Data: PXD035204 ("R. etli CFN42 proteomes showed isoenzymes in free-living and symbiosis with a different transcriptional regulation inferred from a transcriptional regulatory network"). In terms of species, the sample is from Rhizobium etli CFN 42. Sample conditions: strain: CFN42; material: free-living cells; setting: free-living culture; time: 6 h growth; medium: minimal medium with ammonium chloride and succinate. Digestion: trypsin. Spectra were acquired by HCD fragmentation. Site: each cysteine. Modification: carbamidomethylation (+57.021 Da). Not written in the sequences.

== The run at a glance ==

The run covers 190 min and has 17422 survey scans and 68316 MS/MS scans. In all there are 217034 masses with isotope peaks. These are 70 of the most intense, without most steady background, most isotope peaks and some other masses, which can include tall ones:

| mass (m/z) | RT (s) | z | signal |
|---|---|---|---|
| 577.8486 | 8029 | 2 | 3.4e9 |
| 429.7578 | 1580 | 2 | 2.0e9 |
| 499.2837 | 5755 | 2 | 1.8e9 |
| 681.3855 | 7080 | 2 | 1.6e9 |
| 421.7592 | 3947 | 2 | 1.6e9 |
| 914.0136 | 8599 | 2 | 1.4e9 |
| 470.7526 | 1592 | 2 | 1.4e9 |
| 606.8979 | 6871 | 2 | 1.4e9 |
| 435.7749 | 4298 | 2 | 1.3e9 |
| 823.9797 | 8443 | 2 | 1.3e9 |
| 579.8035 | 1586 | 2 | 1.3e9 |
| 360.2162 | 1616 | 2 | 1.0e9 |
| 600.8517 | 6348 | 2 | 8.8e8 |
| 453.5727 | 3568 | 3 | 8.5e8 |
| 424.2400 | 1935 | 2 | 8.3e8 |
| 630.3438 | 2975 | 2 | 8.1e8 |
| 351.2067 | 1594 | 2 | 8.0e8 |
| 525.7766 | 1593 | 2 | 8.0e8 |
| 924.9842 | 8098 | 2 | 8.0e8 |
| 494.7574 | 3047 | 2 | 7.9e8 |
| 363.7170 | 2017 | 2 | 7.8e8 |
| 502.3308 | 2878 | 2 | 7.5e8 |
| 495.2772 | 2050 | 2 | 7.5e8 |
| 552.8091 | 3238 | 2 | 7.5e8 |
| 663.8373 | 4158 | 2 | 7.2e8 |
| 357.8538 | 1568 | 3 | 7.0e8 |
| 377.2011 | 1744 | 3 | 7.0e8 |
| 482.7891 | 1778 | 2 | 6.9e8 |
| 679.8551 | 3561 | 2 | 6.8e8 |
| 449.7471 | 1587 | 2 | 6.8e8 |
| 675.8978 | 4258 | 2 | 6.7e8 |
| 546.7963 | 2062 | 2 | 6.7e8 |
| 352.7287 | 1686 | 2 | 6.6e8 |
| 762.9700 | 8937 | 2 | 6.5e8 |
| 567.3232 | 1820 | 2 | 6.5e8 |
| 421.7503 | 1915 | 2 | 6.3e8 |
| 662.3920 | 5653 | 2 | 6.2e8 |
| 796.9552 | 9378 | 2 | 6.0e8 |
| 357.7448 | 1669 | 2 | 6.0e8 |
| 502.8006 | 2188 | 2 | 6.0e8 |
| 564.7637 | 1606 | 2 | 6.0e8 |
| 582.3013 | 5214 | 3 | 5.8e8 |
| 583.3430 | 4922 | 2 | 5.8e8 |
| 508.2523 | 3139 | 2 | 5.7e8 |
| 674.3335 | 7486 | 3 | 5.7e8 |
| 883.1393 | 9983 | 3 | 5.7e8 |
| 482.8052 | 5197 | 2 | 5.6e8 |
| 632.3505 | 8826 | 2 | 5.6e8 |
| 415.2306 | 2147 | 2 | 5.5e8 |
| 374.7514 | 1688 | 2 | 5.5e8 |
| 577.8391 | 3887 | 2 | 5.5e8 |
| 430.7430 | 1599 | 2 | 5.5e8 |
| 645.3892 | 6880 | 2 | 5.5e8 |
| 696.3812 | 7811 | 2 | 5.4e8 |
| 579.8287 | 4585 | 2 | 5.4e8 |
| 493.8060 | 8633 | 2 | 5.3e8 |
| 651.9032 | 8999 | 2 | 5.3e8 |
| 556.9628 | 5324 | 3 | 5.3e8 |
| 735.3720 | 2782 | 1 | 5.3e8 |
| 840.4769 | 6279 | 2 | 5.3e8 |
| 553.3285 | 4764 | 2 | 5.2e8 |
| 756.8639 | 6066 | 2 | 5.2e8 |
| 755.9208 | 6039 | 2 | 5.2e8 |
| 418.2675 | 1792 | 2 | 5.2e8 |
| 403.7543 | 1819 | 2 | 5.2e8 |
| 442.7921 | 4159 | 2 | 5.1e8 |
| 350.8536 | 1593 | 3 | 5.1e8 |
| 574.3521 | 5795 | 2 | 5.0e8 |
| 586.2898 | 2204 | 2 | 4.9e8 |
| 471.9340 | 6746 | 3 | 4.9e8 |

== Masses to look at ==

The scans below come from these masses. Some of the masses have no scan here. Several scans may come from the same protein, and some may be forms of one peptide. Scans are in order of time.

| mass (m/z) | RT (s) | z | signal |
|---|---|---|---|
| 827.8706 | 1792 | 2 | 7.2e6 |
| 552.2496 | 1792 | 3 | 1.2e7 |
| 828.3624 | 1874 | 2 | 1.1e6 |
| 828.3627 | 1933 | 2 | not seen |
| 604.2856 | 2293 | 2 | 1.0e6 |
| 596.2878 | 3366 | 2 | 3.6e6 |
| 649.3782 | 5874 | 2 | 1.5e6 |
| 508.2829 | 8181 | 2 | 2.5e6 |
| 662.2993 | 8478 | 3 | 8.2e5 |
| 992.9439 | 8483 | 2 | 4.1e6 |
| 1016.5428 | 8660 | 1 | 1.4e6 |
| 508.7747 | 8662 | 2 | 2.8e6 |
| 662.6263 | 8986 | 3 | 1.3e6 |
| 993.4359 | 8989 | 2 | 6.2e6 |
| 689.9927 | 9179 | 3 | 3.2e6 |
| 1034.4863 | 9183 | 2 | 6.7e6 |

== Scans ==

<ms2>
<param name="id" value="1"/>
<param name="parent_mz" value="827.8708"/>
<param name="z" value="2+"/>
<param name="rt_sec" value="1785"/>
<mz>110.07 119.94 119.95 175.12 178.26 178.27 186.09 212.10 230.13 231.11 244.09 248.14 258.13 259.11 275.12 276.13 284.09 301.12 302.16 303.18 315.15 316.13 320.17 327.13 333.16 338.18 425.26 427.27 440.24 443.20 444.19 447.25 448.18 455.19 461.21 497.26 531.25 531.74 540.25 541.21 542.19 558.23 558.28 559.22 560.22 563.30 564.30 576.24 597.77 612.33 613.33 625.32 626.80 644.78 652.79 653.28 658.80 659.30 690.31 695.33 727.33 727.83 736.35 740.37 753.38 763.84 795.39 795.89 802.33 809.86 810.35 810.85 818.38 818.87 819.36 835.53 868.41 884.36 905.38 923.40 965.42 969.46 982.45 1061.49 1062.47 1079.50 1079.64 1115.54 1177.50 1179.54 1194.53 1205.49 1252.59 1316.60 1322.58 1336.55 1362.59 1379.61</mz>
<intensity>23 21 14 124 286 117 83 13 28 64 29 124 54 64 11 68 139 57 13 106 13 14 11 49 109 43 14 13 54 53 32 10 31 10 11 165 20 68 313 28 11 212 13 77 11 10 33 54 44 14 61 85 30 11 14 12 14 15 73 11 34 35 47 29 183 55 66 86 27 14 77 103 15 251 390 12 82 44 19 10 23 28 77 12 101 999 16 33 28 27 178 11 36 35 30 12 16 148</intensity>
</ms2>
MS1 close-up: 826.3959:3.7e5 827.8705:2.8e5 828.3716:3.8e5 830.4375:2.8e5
Peptide matches:
* QFGQDPNDQQGHQR - 99%
Fragment assignments:
| m/z | ion |
|---|---|
| 110.07 | immonium H |
| 175.12 | y1 |
| 186.09 | int GQ |
| 212.10 | int PN |
| 244.09 | int QD |
| 248.14 | a2 |
| 258.13 | b2-H2O |
| 259.11 | b2-NH3 |
| 276.13 | b2 |
| 301.12 | int GQD |
| 303.18 | y2 |
| 315.15 | b3-H2O |
| 316.13 | b3-NH3 |
| 327.13 | int DPN |
| 333.16 | b3 |
| 440.24 | y3 |
| 443.20 | b4-H2O |
| 444.19 | b4-NH3 |
| 448.18 | int FGQD |
| 455.19 | int QDPN |
| 461.21 | b4 |
| 497.26 | y4 |
| 531.25 | y9-H2O 2+ |
| 531.74 | y9-NH3 2+ |
| 540.25 | y9 2+ |
| 558.23 | b5-H2O |
| 576.24 | b5 |
| 597.77 | y10 2+ |
| 625.32 | y5 |
| 652.79 | y11-H2O 2+ |
| 653.28 | y11-NH3 2+ |
| 690.31 | y12 2+ |
| 736.35 | y6-NH3 |
| 753.38 | y6 |
| 763.84 | y13 2+ |
| 818.87 | p-H2O 2+ |
| 819.36 | p-NH3 2+ |
| 868.41 | y7 |
| 884.36 | b8-H2O |
| 965.42 | y8-NH3 |
| 982.45 | y8 |
| 1061.49 | y9-H2O |
| 1062.47 | y9-NH3 |
| 1079.50 | y9 |
| 1177.50 | y10-NH3 |
| 1194.53 | y10 |
| 1322.58 | y11 |
| 1362.59 | y12-NH3 |
| 1379.61 | y12 |

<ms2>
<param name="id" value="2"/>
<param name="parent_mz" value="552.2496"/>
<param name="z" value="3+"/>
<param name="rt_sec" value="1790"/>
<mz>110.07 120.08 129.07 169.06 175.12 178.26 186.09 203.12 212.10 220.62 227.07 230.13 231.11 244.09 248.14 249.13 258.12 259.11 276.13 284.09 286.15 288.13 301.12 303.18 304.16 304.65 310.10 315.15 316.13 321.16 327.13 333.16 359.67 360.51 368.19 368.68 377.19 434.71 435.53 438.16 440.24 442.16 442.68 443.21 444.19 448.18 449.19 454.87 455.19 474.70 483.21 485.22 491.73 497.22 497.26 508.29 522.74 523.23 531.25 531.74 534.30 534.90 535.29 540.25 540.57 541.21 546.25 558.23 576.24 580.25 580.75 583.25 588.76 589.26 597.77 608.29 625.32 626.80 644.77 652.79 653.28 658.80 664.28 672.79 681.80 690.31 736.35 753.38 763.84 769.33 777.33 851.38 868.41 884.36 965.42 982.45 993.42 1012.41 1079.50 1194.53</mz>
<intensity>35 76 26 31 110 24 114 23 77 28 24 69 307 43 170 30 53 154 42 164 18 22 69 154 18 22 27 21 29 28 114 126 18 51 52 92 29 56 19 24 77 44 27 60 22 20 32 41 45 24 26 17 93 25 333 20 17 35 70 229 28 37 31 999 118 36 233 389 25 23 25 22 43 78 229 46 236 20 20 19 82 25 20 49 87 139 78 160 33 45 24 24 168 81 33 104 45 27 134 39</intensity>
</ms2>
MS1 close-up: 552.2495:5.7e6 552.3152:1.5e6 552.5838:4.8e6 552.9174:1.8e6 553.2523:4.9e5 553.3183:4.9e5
The same neutral mass as scan 1, in a different charge state and at about the same time. Recurring here: scan 1's y7, y8, y9, y9 2+, y10, y10 2+, y12 2+ and y13 2+.
Peptide matches:
* QFGQDPNDQQGHQR - 99%
Fragment assignments:
| m/z | ion |
|---|---|
| 110.07 | immonium H |
| 120.08 | immonium F |
| 175.12 | y1 |
| 186.09 | int GQ |
| 212.10 | int PN |
| 220.62 | y3 2+ |
| 244.09 | int QD |
| 248.14 | a2 |
| 249.13 | y4 2+ |
| 258.12 | b2-H2O |
| 259.11 | b2-NH3 |
| 276.13 | b2 |
| 286.15 | y2-NH3 |
| 301.12 | int GQD |
| 303.18 | y2 |
| 304.65 | y5-NH3 2+ |
| 315.15 | b3-H2O |
| 316.13 | b3-NH3 |
| 327.13 | int DPN |
| 333.16 | b3 |
| 368.68 | y6-NH3 2+ |
| 377.19 | y6 2+ |
| 434.71 | y7 2+ |
| 440.24 | y3 |
| 442.16 | int DPND |
| 443.21 | b4-H2O |
| 444.19 | b4-NH3 |
| 448.18 | int FGQD |
| 455.19 | int QDPN |
| 483.21 | y8-NH3 2+ |
| 491.73 | y8 2+ |
| 497.26 | y4 |
| 531.25 | y9-H2O 2+ |
| 531.74 | y9-NH3 2+ |
| 540.25 | y9 2+ |
| 546.25 | p-H2O 3+ |
| 558.23 | b5-H2O |
| 576.24 | b5 |
| 583.25 | int PNDQQ |
| 588.76 | y10-H2O 2+ |
| 589.26 | y10-NH3 2+ |
| 597.77 | y10 2+ |
| 608.29 | y5-NH3 |
| 625.32 | y5 |
| 652.79 | y11-H2O 2+ |
| 653.28 | y11-NH3 2+ |
| 681.80 | y12-NH3 2+ |
| 690.31 | y12 2+ |
| 736.35 | y6-NH3 |
| 753.38 | y6 |
| 763.84 | y13 2+ |
| 769.33 | b7-H2O |
| 851.38 | y7-NH3 |
| 868.41 | y7 |
| 884.36 | b8-H2O |
| 965.42 | y8-NH3 |
| 982.45 | y8 |
| 1012.41 | b9-H2O |
| 1079.50 | y9 |
| 1194.53 | y10 |

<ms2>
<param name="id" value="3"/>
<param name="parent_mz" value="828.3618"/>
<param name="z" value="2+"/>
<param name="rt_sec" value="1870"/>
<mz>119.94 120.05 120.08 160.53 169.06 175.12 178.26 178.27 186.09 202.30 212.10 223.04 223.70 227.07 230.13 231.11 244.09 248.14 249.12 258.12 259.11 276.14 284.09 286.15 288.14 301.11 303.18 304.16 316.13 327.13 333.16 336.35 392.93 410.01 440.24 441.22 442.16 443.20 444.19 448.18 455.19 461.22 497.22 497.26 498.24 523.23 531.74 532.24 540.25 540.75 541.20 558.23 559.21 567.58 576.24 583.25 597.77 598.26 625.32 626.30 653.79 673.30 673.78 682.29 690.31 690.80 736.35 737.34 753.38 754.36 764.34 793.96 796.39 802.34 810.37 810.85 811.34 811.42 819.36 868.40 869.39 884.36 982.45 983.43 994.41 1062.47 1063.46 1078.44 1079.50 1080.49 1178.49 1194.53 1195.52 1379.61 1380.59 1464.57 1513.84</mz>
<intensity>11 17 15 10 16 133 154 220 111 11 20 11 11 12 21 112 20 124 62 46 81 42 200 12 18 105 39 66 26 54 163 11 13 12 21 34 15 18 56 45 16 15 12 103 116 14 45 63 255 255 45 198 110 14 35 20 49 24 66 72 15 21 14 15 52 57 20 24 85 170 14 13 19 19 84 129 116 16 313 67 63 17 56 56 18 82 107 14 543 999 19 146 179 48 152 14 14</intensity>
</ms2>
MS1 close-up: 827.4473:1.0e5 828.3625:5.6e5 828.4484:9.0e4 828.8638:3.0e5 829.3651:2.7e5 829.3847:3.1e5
Peptide matches:
* QFGQDPNDQQ(+0.98)GHQR - 40%
* QFGQDPNDQ(+0.98)QGHQR - 30%
* QFGQDPNDQQGHQ(+0.98)R - 25%
The fragments leave the site open.
Fragment assignments (top candidate):
| m/z | ion |
|---|---|
| 120.08 | immonium F |
| 175.12 | y1 |
| 186.09 | int GQ |
| 212.10 | int PN |
| 244.09 | int QD |
| 248.14 | a2 |
| 258.12 | b2-H2O |
| 259.11 | b2-NH3 |
| 276.14 | b2 |
| 286.15 | y2-NH3 |
| 301.11 | int GQD |
| 303.18 | y2 |
| 316.13 | b3-NH3 |
| 327.13 | int DPN |
| 333.16 | b3 |
| 440.24 | y3 |
| 442.16 | int DPND |
| 443.20 | b4-H2O |
| 444.19 | b4-NH3 |
| 448.18 | int FGQD |
| 455.19 | int QDPN |
| 461.22 | b4 |
| 497.26 | y4 |
| 531.74 | y9-H2O 2+ |
| 532.24 | y9-NH3 2+ |
| 540.75 | y9 2+ |
| 558.23 | b5-H2O |
| 559.21 | b5-NH3 |
| 576.24 | b5 |
| 598.26 | y10 2+ |
| 626.30 | y5 |
| 673.30 | b6 |
| 690.80 | y12 2+ |
| 737.34 | y6-NH3 |
| 754.36 | y6 |
| 764.34 | y13 2+ |
| 819.36 | p-H2O 2+ |
| 869.39 | y7 |
| 884.36 | b8-H2O |
| 983.43 | y8 |
| 1062.47 | y9-H2O |
| 1063.46 | y9-NH3 |
| 1080.49 | y9 |
| 1178.49 | y10-NH3 |
| 1195.52 | y10 |
| 1380.59 | y12 |
| 1464.57 | b13-NH3 |

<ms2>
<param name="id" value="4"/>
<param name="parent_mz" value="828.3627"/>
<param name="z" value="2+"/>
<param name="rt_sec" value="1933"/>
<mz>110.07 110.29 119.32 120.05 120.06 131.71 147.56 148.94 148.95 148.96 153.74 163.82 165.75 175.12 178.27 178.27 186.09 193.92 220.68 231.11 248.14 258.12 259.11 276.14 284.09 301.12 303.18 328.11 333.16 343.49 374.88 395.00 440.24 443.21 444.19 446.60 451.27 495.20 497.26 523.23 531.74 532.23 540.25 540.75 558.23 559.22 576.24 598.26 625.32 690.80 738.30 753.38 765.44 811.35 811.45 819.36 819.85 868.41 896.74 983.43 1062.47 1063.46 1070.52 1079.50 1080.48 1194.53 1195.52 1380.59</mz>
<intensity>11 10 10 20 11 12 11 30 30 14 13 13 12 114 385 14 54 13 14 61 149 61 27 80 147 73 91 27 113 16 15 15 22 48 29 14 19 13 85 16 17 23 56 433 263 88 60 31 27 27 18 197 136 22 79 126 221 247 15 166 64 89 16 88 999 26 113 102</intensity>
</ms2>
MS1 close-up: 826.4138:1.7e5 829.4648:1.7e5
Against scan 1, this peptide measures about 0.98 Da heavier. Shared peaks include scan 1's b5, y1, y2, y3, y4, y5, y6 and y7. Shifted by that mass, divided by the ion's charge: scan 1's y8 to 983.43, y9 to 1080.48, y9 2+ to 540.75, y10 to 1195.52, y10 2+ to 598.26.
Peptide matches:
* QFGQDPN(+0.98)DQQGHQR - 99%
Fragment assignments:
| m/z | ion |
|---|---|
| 110.07 | immonium H |
| 175.12 | y1 |
| 186.09 | int GQ |
| 248.14 | a2 |
| 258.12 | b2-H2O |
| 259.11 | b2-NH3 |
| 276.14 | b2 |
| 301.12 | int GQD |
| 303.18 | y2 |
| 328.11 | int DPN(+0.98) |
| 333.16 | b3 |
| 440.24 | y3 |
| 443.21 | b4-H2O |
| 444.19 | b4-NH3 |
| 497.26 | y4 |
| 531.74 | y9-H2O 2+ |
| 532.23 | y9-NH3 2+ |
| 540.75 | y9 2+ |
| 558.23 | b5-H2O |
| 559.22 | b5-NH3 |
| 576.24 | b5 |
| 598.26 | y10 2+ |
| 625.32 | y5 |
| 690.80 | y12 2+ |
| 753.38 | y6 |
| 819.36 | p-H2O 2+ |
| 819.85 | p-NH3 2+ |
| 868.41 | y7 |
| 983.43 | y8 |
| 1062.47 | y9-H2O |
| 1063.46 | y9-NH3 |
| 1080.48 | y9 |
| 1195.52 | y10 |
| 1380.59 | y12 |

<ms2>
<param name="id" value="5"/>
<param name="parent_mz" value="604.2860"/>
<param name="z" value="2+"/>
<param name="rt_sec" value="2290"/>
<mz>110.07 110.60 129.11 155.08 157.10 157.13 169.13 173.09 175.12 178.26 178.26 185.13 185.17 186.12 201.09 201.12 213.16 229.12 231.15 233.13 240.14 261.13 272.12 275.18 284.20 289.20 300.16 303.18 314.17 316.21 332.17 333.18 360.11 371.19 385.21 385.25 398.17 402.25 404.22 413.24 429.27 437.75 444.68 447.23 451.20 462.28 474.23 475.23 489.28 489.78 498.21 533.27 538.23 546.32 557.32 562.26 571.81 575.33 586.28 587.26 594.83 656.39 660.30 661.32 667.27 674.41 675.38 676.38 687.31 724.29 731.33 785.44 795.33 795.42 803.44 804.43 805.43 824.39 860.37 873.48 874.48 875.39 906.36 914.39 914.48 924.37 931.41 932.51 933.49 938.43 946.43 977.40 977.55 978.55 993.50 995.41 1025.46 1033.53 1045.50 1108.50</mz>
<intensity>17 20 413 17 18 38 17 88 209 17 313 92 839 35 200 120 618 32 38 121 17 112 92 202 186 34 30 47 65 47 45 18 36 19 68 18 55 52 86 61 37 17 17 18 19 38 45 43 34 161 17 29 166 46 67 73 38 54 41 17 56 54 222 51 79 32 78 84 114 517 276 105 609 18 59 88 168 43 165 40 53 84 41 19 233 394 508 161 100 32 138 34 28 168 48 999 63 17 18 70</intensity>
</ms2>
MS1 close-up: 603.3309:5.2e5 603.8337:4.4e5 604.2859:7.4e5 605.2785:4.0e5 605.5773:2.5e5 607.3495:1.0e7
Peptide matches:
* VLAEAGESM(+15.99)ER - 99%
Fragment assignments:
| m/z | ion |
|---|---|
| 157.13 | int LA-CO |
| 173.09 | int AE-CO |
| 175.12 | y1 |
| 185.13 | int LA |
| 185.17 | a2 |
| 201.09 | int AE |
| 213.16 | b2 |
| 272.12 | int AEA |
| 284.20 | b3 |
| 314.17 | int LAE |
| 385.21 | int LAEA |
| 385.25 | a4 |
| 398.17 | y7 2+ |
| 413.24 | b4 |
| 451.20 | y3 |
| 474.23 | y4-CH4SO |
| 498.21 | y9 2+ |
| 538.23 | y4 |
| 660.30 | y6-CH4SO |
| 667.27 | y5 |
| 724.29 | y6 |
| 731.33 | y7-CH4SO |
| 795.33 | y7 |
| 906.36 | y8-H2O |
| 924.37 | y8 |
| 931.41 | y9-CH4SO |
| 977.40 | y9-H2O |
| 995.41 | y9 |
| 1108.50 | y10 |

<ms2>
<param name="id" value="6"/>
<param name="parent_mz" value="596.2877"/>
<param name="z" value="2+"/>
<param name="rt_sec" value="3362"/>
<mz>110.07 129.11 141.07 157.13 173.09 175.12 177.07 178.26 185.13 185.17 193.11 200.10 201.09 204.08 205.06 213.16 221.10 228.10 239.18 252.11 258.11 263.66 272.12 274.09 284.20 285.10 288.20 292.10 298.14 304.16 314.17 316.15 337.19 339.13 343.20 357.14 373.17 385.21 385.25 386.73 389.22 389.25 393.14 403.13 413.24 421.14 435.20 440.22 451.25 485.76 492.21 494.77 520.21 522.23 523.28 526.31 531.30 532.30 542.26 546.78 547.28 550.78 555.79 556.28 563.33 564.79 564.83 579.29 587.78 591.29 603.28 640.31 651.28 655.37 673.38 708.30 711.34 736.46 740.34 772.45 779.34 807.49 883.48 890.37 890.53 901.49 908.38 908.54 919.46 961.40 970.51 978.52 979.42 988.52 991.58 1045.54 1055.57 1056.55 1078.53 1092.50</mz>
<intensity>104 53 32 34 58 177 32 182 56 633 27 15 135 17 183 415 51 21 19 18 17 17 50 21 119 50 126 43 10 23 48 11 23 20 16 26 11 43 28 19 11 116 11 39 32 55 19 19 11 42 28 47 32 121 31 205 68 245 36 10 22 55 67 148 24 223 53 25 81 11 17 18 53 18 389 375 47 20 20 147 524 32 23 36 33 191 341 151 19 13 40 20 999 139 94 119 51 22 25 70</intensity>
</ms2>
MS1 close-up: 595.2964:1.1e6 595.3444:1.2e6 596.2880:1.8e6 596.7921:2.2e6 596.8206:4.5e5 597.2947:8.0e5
Compared with scan 5, this peptide measures about 16.00 Da lighter. Recurring here: that scan's b2, b3, b4 and y1. Moved by the same mass: that scan's y3 to 435.20, y4 to 522.23, y5 to 651.28, y6 to 708.30, y7 to 779.34.
Peptide matches:
* VLAEAGESMER - 99%
Fragment assignments:
| m/z | ion |
|---|---|
| 157.13 | int LA-CO |
| 173.09 | int AE-CO |
| 175.12 | y1 |
| 185.13 | int LA |
| 185.17 | a2 |
| 201.09 | int AE |
| 213.16 | b2 |
| 258.11 | int EAG |
| 272.12 | int AEA |
| 284.20 | b3 |
| 304.16 | y2 |
| 314.17 | int LAE |
| 385.21 | int LAEA |
| 385.25 | a4 |
| 413.24 | b4 |
| 435.20 | y3 |
| 522.23 | y4 |
| 651.28 | y5 |
| 708.30 | y6 |
| 779.34 | y7 |
| 890.37 | y8-H2O |
| 908.38 | y8 |
| 979.42 | y9 |
| 1092.50 | y10 |
Further peaks fit a co-eluting peptide: M(+15.99)GSEVFHTLR, charge 2, m/z 596.79; its peaks: b2 205.06, y2 288.20, b3 292.10, y3 389.25, b4 421.14, b5 520.21, y4 526.31, y5 673.38, y6 772.45, y7 901.49, y8 988.52, y9 1045.54

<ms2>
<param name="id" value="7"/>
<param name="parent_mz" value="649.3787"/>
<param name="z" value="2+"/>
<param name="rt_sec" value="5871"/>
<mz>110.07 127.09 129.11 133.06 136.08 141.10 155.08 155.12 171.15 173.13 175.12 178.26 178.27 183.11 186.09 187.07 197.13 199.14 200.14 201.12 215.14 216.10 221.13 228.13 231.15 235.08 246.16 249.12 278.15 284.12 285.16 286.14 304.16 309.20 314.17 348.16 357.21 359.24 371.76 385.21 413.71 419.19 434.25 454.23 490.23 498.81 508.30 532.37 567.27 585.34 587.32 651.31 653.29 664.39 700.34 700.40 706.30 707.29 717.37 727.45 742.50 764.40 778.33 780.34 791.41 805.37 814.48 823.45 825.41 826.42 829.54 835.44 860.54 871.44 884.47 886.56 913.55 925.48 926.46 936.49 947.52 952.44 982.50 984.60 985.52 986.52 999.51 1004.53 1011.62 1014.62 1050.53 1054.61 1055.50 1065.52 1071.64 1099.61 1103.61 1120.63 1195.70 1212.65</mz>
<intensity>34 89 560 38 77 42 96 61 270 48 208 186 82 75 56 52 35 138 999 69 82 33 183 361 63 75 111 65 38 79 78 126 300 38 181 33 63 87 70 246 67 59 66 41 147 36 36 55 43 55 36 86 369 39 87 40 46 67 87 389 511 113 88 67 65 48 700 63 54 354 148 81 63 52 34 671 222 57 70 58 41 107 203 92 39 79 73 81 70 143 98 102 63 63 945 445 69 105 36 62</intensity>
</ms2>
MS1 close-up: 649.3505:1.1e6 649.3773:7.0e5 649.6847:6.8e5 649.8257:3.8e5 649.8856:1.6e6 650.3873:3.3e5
Peptide matches:
* VVDAVSPAVVSVR - 99%
Fragment assignments:
| m/z | ion |
|---|---|
| 171.15 | a2 |
| 175.12 | y1 |
| 199.14 | b2 |
| 286.14 | int VDA |
| 314.17 | b3 |
| 357.21 | a4 |
| 385.21 | b4 |
| 727.45 | y7 |
| 814.48 | y8 |
| 913.55 | y9 |
| 1099.61 | y11 |

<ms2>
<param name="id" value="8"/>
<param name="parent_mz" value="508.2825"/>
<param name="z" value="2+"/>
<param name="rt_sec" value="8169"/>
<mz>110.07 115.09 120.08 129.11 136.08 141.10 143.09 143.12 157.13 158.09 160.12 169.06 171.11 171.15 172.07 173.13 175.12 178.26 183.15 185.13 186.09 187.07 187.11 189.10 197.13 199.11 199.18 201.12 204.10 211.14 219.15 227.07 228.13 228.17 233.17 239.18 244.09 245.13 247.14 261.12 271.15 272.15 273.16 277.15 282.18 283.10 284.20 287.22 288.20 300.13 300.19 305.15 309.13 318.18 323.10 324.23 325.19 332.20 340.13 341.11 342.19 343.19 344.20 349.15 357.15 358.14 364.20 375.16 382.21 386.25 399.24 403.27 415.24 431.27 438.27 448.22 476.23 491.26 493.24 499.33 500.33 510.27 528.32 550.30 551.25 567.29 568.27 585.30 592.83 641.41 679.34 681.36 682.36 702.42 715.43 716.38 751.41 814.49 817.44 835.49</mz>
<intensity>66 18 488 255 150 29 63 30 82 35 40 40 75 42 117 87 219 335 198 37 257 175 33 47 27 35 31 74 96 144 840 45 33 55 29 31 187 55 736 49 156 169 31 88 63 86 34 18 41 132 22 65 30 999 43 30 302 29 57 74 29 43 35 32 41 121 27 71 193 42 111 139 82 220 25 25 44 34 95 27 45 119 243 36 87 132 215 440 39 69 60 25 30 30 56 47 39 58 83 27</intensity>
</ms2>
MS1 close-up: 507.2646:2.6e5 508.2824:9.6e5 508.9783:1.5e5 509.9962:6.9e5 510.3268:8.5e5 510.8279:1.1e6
Peptide matches:
* FVALPINGQG - 99%
Fragment assignments:
| m/z | ion |
|---|---|
| 120.08 | immonium F |
| 143.12 | int VA-CO |
| 157.13 | int AL-CO |
| 171.11 | int VA |
| 172.07 | int NG |
| 183.15 | int LP-CO |
| 185.13 | int AL |
| 186.09 | y2-H2O |
| 187.07 | y2-NH3 |
| 204.10 | y2 |
| 211.14 | int LP |
| 219.15 | a2 |
| 228.13 | int IN |
| 244.09 | y3-NH3 |
| 247.14 | b2 |
| 261.12 | y3 |
| 282.18 | int ALP |
| 284.20 | int VAL |
| 300.13 | int NGQ |
| 318.18 | b3 |
| 324.23 | int LPI |
| 325.19 | int PIN |
| 357.15 | y4-H2O |
| 358.14 | y4-NH3 |
| 375.16 | y4 |
| 382.21 | int PING |
| 403.27 | a4 |
| 431.27 | b4 |
| 438.27 | int LPIN |
| 500.33 | a5 |
| 510.27 | int PINGQ |
| 528.32 | b5 |
| 568.27 | y6-NH3 |
| 585.30 | y6 |
| 641.41 | b6 |
| 681.36 | y7-NH3 |

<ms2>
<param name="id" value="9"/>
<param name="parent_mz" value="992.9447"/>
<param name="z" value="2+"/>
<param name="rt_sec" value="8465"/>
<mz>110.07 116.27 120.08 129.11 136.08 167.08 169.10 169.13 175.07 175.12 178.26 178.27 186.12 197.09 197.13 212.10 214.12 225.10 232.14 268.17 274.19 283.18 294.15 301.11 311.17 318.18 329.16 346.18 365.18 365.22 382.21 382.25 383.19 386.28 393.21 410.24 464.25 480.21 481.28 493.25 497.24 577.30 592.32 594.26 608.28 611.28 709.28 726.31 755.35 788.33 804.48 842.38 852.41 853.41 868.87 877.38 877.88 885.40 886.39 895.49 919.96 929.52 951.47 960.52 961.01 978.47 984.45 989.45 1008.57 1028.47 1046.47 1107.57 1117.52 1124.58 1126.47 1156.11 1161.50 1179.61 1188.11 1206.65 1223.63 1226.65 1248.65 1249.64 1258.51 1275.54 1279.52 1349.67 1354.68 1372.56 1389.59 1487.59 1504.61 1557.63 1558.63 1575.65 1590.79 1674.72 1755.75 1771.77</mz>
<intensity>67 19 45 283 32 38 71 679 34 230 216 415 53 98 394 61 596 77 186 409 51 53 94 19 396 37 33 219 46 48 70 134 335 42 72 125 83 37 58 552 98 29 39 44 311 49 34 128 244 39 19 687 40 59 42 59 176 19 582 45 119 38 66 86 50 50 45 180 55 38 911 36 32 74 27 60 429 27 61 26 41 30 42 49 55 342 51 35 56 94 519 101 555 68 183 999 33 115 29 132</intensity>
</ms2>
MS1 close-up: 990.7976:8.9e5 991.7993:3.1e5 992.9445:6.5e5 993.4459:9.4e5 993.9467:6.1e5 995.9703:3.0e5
Peptide matches:
* VNPVADNNDGFSFDFNGR - 99%
Fragment assignments:
| m/z | ion |
|---|---|
| 120.08 | immonium F |
| 169.13 | int PV-CO |
| 175.12 | y1 |
| 186.12 | a2 |
| 197.09 | b2-NH3 |
| 197.13 | int PV |
| 212.10 | int NP |
| 214.12 | b2 |
| 232.14 | y2 |
| 268.17 | int PVA |
| 283.18 | a3 |
| 294.15 | b3-NH3 |
| 301.11 | int ADN |
| 311.17 | b3 |
| 329.16 | y3-NH3 |
| 346.18 | y3 |
| 382.21 | int NPVA |
| 382.25 | a4 |
| 383.19 | int PVAD |
| 393.21 | b4-NH3 |
| 410.24 | b4 |
| 464.25 | b5-NH3 |
| 481.28 | b5 |
| 493.25 | y4 |
| 497.24 | int PVADN |
| 608.28 | y5 |
| 611.28 | int PVADNN |
| 755.35 | y6 |
| 788.33 | y14 2+ |
| 842.38 | y7 |
| 877.38 | y16-H2O 2+ |
| 877.88 | y16-NH3 2+ |
| 886.39 | y16 2+ |
| 989.45 | y8 |
| 1028.47 | y9-H2O |
| 1046.47 | y9 |
| 1161.50 | y10 |
| 1258.51 | y11-NH3 |
| 1275.54 | y11 |
| 1372.56 | y12-NH3 |
| 1389.59 | y12 |
| 1487.59 | y13-NH3 |
| 1504.61 | y13 |
| 1557.63 | y14-H2O |
| 1558.63 | y14-NH3 |
| 1575.65 | y14 |
| 1674.72 | y15 |
| 1771.77 | y16 |

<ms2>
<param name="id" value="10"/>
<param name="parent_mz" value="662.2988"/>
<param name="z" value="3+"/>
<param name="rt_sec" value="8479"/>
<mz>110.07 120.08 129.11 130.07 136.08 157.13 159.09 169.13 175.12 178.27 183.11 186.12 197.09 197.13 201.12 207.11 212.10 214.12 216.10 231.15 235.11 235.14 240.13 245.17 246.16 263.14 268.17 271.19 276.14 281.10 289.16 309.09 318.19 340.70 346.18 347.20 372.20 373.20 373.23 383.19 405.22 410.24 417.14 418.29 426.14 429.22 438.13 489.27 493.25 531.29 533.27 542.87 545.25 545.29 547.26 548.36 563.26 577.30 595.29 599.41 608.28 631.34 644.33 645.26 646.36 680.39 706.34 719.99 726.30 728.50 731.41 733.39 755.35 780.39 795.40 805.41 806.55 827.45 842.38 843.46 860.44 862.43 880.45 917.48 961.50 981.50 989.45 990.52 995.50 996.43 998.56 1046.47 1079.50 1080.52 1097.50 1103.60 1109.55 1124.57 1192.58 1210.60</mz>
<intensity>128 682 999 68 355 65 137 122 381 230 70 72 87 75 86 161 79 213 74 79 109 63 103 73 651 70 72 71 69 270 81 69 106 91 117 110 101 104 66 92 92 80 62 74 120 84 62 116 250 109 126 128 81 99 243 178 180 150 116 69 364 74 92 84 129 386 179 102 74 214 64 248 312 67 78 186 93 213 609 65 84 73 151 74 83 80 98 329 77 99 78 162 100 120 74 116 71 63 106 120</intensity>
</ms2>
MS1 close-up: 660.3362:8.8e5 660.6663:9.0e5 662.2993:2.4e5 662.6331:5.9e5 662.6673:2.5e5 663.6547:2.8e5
The same neutral mass as scan 9, at another charge and at about the same time. Shared peaks include scan 9's y1, y3, y4, y5, y6, y7, y8 and y9.
Peptide matches:
* VNPVADNNDGFSFDFNGR - 99%
Fragment assignments:
| m/z | ion |
|---|---|
| 120.08 | immonium F |
| 175.12 | y1 |
| 186.12 | a2 |
| 197.09 | b2-NH3 |
| 214.12 | b2 |
| 268.17 | int PVA |
| 346.18 | y3 |
| 383.19 | int PVAD |
| 410.24 | b4 |
| 493.25 | y4 |
| 608.28 | y5 |
| 755.35 | y6 |
| 842.38 | y7 |
| 989.45 | y8 |
| 1046.47 | y9 |

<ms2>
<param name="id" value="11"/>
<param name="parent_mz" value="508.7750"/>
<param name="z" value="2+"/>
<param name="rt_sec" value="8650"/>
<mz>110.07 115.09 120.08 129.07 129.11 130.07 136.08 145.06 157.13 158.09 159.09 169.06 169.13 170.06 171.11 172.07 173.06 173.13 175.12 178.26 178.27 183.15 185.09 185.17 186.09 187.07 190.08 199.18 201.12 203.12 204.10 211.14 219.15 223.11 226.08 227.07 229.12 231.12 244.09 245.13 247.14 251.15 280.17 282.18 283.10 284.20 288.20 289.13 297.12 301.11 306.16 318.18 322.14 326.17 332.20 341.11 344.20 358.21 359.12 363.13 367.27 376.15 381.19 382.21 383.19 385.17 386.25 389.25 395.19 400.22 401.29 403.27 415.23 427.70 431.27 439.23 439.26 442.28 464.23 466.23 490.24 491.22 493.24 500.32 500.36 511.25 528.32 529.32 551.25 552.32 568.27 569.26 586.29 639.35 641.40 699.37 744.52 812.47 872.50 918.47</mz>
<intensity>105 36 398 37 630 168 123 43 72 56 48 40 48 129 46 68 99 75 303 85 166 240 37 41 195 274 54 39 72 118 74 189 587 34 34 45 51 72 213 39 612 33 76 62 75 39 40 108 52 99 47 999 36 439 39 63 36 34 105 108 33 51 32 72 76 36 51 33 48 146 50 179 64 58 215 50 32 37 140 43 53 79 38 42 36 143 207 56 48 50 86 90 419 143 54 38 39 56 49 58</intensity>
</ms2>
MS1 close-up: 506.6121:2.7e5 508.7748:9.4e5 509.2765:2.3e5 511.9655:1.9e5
Relative to scan 8, the neutral mass is about 0.98 Da heavier. Shared peaks include that scan's b2, b3, b4, b5, b6 and y2. Moved by the same mass: scan 8's y4 to 376.15, y6 to 586.29.
Peptide matches:
* FVALPIN(+0.98)GQG - 95%
Fragment assignments:
| m/z | ion |
|---|---|
| 120.08 | immonium F |
| 186.09 | y2-H2O |
| 187.07 | y2-NH3 |
| 204.10 | y2 |
| 219.15 | a2 |
| 244.09 | y3-NH3 |
| 247.14 | b2 |
| 282.18 | int ALP |
| 284.20 | int VAL |
| 301.11 | int N(+0.98)GQ |
| 318.18 | b3 |
| 326.17 | int PIN(+0.98) |
| 359.12 | y4-NH3 |
| 376.15 | y4 |
| 383.19 | int PIN(+0.98)G |
| 403.27 | a4 |
| 431.27 | b4 |
| 439.26 | int LPIN(+0.98) |
| 500.32 | a5 |
| 511.25 | int PIN(+0.98)GQ |
| 528.32 | b5 |
| 569.26 | y6-NH3 |
| 586.29 | y6 |
| 641.40 | b6 |
| 699.37 | y7 |

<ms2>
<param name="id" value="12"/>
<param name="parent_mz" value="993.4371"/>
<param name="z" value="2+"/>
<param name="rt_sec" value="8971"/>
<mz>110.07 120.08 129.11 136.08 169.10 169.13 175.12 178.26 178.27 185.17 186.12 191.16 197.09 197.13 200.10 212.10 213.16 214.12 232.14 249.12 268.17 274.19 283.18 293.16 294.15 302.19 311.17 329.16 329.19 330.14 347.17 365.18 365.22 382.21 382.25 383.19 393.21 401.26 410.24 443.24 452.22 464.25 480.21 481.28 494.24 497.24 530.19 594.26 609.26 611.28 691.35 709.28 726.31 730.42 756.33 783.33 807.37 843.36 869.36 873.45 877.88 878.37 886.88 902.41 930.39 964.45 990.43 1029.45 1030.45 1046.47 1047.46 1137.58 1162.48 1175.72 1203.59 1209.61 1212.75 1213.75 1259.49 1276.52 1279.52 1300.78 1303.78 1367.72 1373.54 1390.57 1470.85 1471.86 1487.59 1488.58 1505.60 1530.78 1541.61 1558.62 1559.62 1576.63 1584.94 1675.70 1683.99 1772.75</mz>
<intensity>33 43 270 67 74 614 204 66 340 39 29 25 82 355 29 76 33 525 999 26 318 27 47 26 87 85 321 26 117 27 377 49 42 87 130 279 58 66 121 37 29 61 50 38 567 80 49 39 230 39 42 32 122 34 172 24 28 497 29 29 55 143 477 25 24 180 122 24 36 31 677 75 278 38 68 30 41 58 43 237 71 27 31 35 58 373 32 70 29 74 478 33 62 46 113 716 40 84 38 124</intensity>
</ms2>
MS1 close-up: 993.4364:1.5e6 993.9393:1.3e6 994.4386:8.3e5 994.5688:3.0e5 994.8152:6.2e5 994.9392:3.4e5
Against scan 9, this peptide measures about 0.98 Da heavier. Recurring here: scan 9's b2, b3, b4, b5, y1 and y2. Shifted by that mass: scan 9's y3 to 347.17, y4 to 494.24, y5 to 609.26, y6 to 756.33, y7 to 843.36.
Peptide matches:
* VNPVADNNDGFSFDFN(+0.98)GR - 99%
Fragment assignments:
| m/z | ion |
|---|---|
| 120.08 | immonium F |
| 169.13 | int PV-CO |
| 175.12 | y1 |
| 186.12 | a2 |
| 197.09 | b2-NH3 |
| 197.13 | int PV |
| 212.10 | int NP |
| 214.12 | b2 |
| 232.14 | y2 |
| 268.17 | int PVA |
| 283.18 | a3 |
| 293.16 | b3-H2O |
| 294.15 | b3-NH3 |
| 311.17 | b3 |
| 329.16 | y3-H2O |
| 330.14 | y3-NH3 |
| 347.17 | y3 |
| 382.21 | int NPVA |
| 382.25 | a4 |
| 383.19 | int PVAD |
| 393.21 | b4-NH3 |
| 410.24 | b4 |
| 464.25 | b5-NH3 |
| 481.28 | b5 |
| 494.24 | y4 |
| 497.24 | int PVADN |
| 609.26 | y5 |
| 611.28 | int PVADNN |
| 756.33 | y6 |
| 807.37 | b8-NH3 |
| 843.36 | y7 |
| 877.88 | y16-H2O 2+ |
| 878.37 | y16-NH3 2+ |
| 886.88 | y16 2+ |
| 990.43 | y8 |
| 1029.45 | y9-H2O |
| 1047.46 | y9 |
| 1162.48 | y10 |
| 1259.49 | y11-NH3 |
| 1276.52 | y11 |
| 1373.54 | y12-NH3 |
| 1390.57 | y12 |
| 1487.59 | y13-H2O |
| 1488.58 | y13-NH3 |
| 1505.60 | y13 |
| 1558.62 | y14-H2O |
| 1559.62 | y14-NH3 |
| 1576.63 | y14 |
| 1675.70 | y15 |
| 1772.75 | y16 |

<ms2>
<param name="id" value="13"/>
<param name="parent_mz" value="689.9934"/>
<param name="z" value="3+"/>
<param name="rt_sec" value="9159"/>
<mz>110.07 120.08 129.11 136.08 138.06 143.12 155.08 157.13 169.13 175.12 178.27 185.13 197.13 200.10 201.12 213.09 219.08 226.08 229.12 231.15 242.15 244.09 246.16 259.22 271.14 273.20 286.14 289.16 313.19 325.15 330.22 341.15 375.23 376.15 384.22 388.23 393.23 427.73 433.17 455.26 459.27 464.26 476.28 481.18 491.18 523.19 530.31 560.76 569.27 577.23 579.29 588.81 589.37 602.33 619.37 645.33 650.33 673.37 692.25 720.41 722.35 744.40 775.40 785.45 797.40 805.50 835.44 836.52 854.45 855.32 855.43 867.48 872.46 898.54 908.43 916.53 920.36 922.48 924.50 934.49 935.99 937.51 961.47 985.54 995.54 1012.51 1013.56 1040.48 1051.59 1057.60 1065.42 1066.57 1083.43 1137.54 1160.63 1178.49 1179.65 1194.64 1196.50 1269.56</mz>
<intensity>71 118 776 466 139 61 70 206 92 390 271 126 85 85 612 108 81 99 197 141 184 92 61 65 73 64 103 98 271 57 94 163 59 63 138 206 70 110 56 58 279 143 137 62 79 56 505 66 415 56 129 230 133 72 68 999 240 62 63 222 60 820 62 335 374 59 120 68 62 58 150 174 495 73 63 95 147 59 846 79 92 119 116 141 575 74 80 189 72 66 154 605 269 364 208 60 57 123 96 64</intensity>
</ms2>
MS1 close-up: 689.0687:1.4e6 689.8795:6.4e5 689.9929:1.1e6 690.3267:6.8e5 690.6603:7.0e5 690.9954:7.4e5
Peptide matches:
* DIGSGPYDDYLQVDAAVNR - 99%
Fragment assignments:
| m/z | ion |
|---|---|
| 136.08 | immonium Y |
| 175.12 | y1 |
| 201.12 | a2 |
| 229.12 | b2 |
| 242.15 | int AAV |
| 286.14 | b3 |
| 289.16 | y2 |
| 376.15 | int PYD |
| 388.23 | y3 |
| 427.73 | y8-H2O 2+ |
| 433.17 | int GPYD |
| 459.27 | y4 |
| 491.18 | int PYDD |
| 530.31 | y5 |
| 645.33 | y6 |
| 744.40 | y7 |
| 854.45 | y8-H2O |
| 855.43 | y8-NH3 |
| 872.46 | y8 |
| 920.36 | b9 |
| 985.54 | y9 |
| 1065.42 | b10-H2O |
| 1083.43 | b10 |

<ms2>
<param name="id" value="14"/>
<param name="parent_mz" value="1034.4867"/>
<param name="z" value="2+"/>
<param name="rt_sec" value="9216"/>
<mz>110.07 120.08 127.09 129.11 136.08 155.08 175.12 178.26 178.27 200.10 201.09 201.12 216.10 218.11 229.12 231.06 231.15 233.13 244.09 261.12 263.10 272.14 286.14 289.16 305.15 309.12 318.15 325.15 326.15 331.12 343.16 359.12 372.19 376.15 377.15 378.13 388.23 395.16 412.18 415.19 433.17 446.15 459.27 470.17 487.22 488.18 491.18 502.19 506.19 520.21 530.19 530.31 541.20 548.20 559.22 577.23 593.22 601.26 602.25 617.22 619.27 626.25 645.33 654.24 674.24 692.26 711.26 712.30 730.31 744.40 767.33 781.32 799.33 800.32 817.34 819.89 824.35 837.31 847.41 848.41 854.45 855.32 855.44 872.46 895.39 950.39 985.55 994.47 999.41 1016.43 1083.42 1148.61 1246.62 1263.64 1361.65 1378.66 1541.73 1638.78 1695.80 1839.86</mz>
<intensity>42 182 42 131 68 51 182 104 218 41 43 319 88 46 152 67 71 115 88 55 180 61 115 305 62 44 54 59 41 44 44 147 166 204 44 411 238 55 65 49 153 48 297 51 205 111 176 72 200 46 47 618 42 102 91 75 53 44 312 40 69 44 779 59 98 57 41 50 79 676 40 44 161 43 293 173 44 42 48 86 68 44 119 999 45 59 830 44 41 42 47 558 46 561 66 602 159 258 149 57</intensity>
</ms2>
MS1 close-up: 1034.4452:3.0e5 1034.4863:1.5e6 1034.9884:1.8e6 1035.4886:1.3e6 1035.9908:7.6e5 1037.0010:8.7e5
The same neutral mass as scan 13, at another charge. Shared peaks include scan 13's y2, y3, y4, y5, y6, y7, y8 and y9.
Peptide matches:
* DIGSGPYDDYLQVDAAVNR - 99%
Fragment assignments:
| m/z | ion |
|---|---|
| 127.09 | int GP-CO |
| 136.08 | immonium Y |
| 155.08 | int GP |
| 175.12 | y1 |
| 201.12 | a2 |
| 229.12 | b2 |
| 231.06 | int DD |
| 233.13 | int PY-CO |
| 261.12 | int PY |
| 272.14 | y2-NH3 |
| 286.14 | b3 |
| 289.16 | y2 |
| 318.15 | int GPY |
| 343.16 | int QVD |
| 376.15 | int PYD |
| 388.23 | y3 |
| 412.18 | b5-H2O |
| 433.17 | int GPYD |
| 459.27 | y4 |
| 491.18 | int PYDD |
| 530.31 | y5 |
| 645.33 | y6 |
| 654.24 | int PYDDY |
| 744.40 | y7 |
| 767.33 | int PYDDYL |
| 819.89 | y14 2+ |
| 848.41 | y15 2+ |
| 854.45 | y8-H2O |
| 855.44 | y8-NH3 |
| 872.46 | y8 |
| 985.55 | y9 |
| 1148.61 | y10 |
| 1246.62 | y11-NH3 |
| 1263.64 | y11 |
| 1361.65 | y12-NH3 |
| 1378.66 | y12 |
| 1541.73 | y13 |
| 1638.78 | y14 |
| 1695.80 | y15 |
| 1839.86 | y17 |

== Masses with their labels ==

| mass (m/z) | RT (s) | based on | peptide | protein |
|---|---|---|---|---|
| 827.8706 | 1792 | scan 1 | QFGQDPNDQQGHQR | degPch2 |
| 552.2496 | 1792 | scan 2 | QFGQDPNDQQGHQR | degPch2 |
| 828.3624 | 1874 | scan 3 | QFGQDPNDQQ(+0.98)GHQR (site uncertain) | degPch2 |
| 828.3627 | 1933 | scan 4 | QFGQDPN(+0.98)DQQGHQR | degPch2 |
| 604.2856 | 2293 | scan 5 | VLAEAGESM(+15.99)ER | Hypothetical conserved protein (Q2K8E7) |
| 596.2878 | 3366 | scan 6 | VLAEAGESMER | Hypothetical conserved protein (Q2K8E7) |
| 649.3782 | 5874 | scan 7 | VVDAVSPAVVSVR | degPch2 |
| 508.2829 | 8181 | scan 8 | FVALPINGQG | degPch2 |
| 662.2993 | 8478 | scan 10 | VNPVADNNDGFSFDFNGR | degPch2 |
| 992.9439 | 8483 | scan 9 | VNPVADNNDGFSFDFNGR | degPch2 |
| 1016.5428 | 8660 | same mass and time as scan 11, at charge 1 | FVALPIN(+0.98)GQG | degPch2 |
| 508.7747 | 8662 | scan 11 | FVALPIN(+0.98)GQG | degPch2 |
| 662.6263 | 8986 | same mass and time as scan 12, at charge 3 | VNPVADNNDGFSFDFN(+0.98)GR | degPch2 |
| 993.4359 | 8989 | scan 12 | VNPVADNNDGFSFDFN(+0.98)GR | degPch2 |
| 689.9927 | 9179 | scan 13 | DIGSGPYDDYLQVDAAVNR | degPch2 |
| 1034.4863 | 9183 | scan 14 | DIGSGPYDDYLQVDAAVNR | degPch2 |

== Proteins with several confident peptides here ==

- Scans 1, 2, 3, 4, 7, 8, 9, 10, 11, 12, 13 and 14: 5 peptides of Probable periplasmic serine endoprotease DegP-like (degPch2, Q2KAN8). These scans cover residues 57-69, 74-91, 108-121, 245-263 and 520-529 of its 529 residues.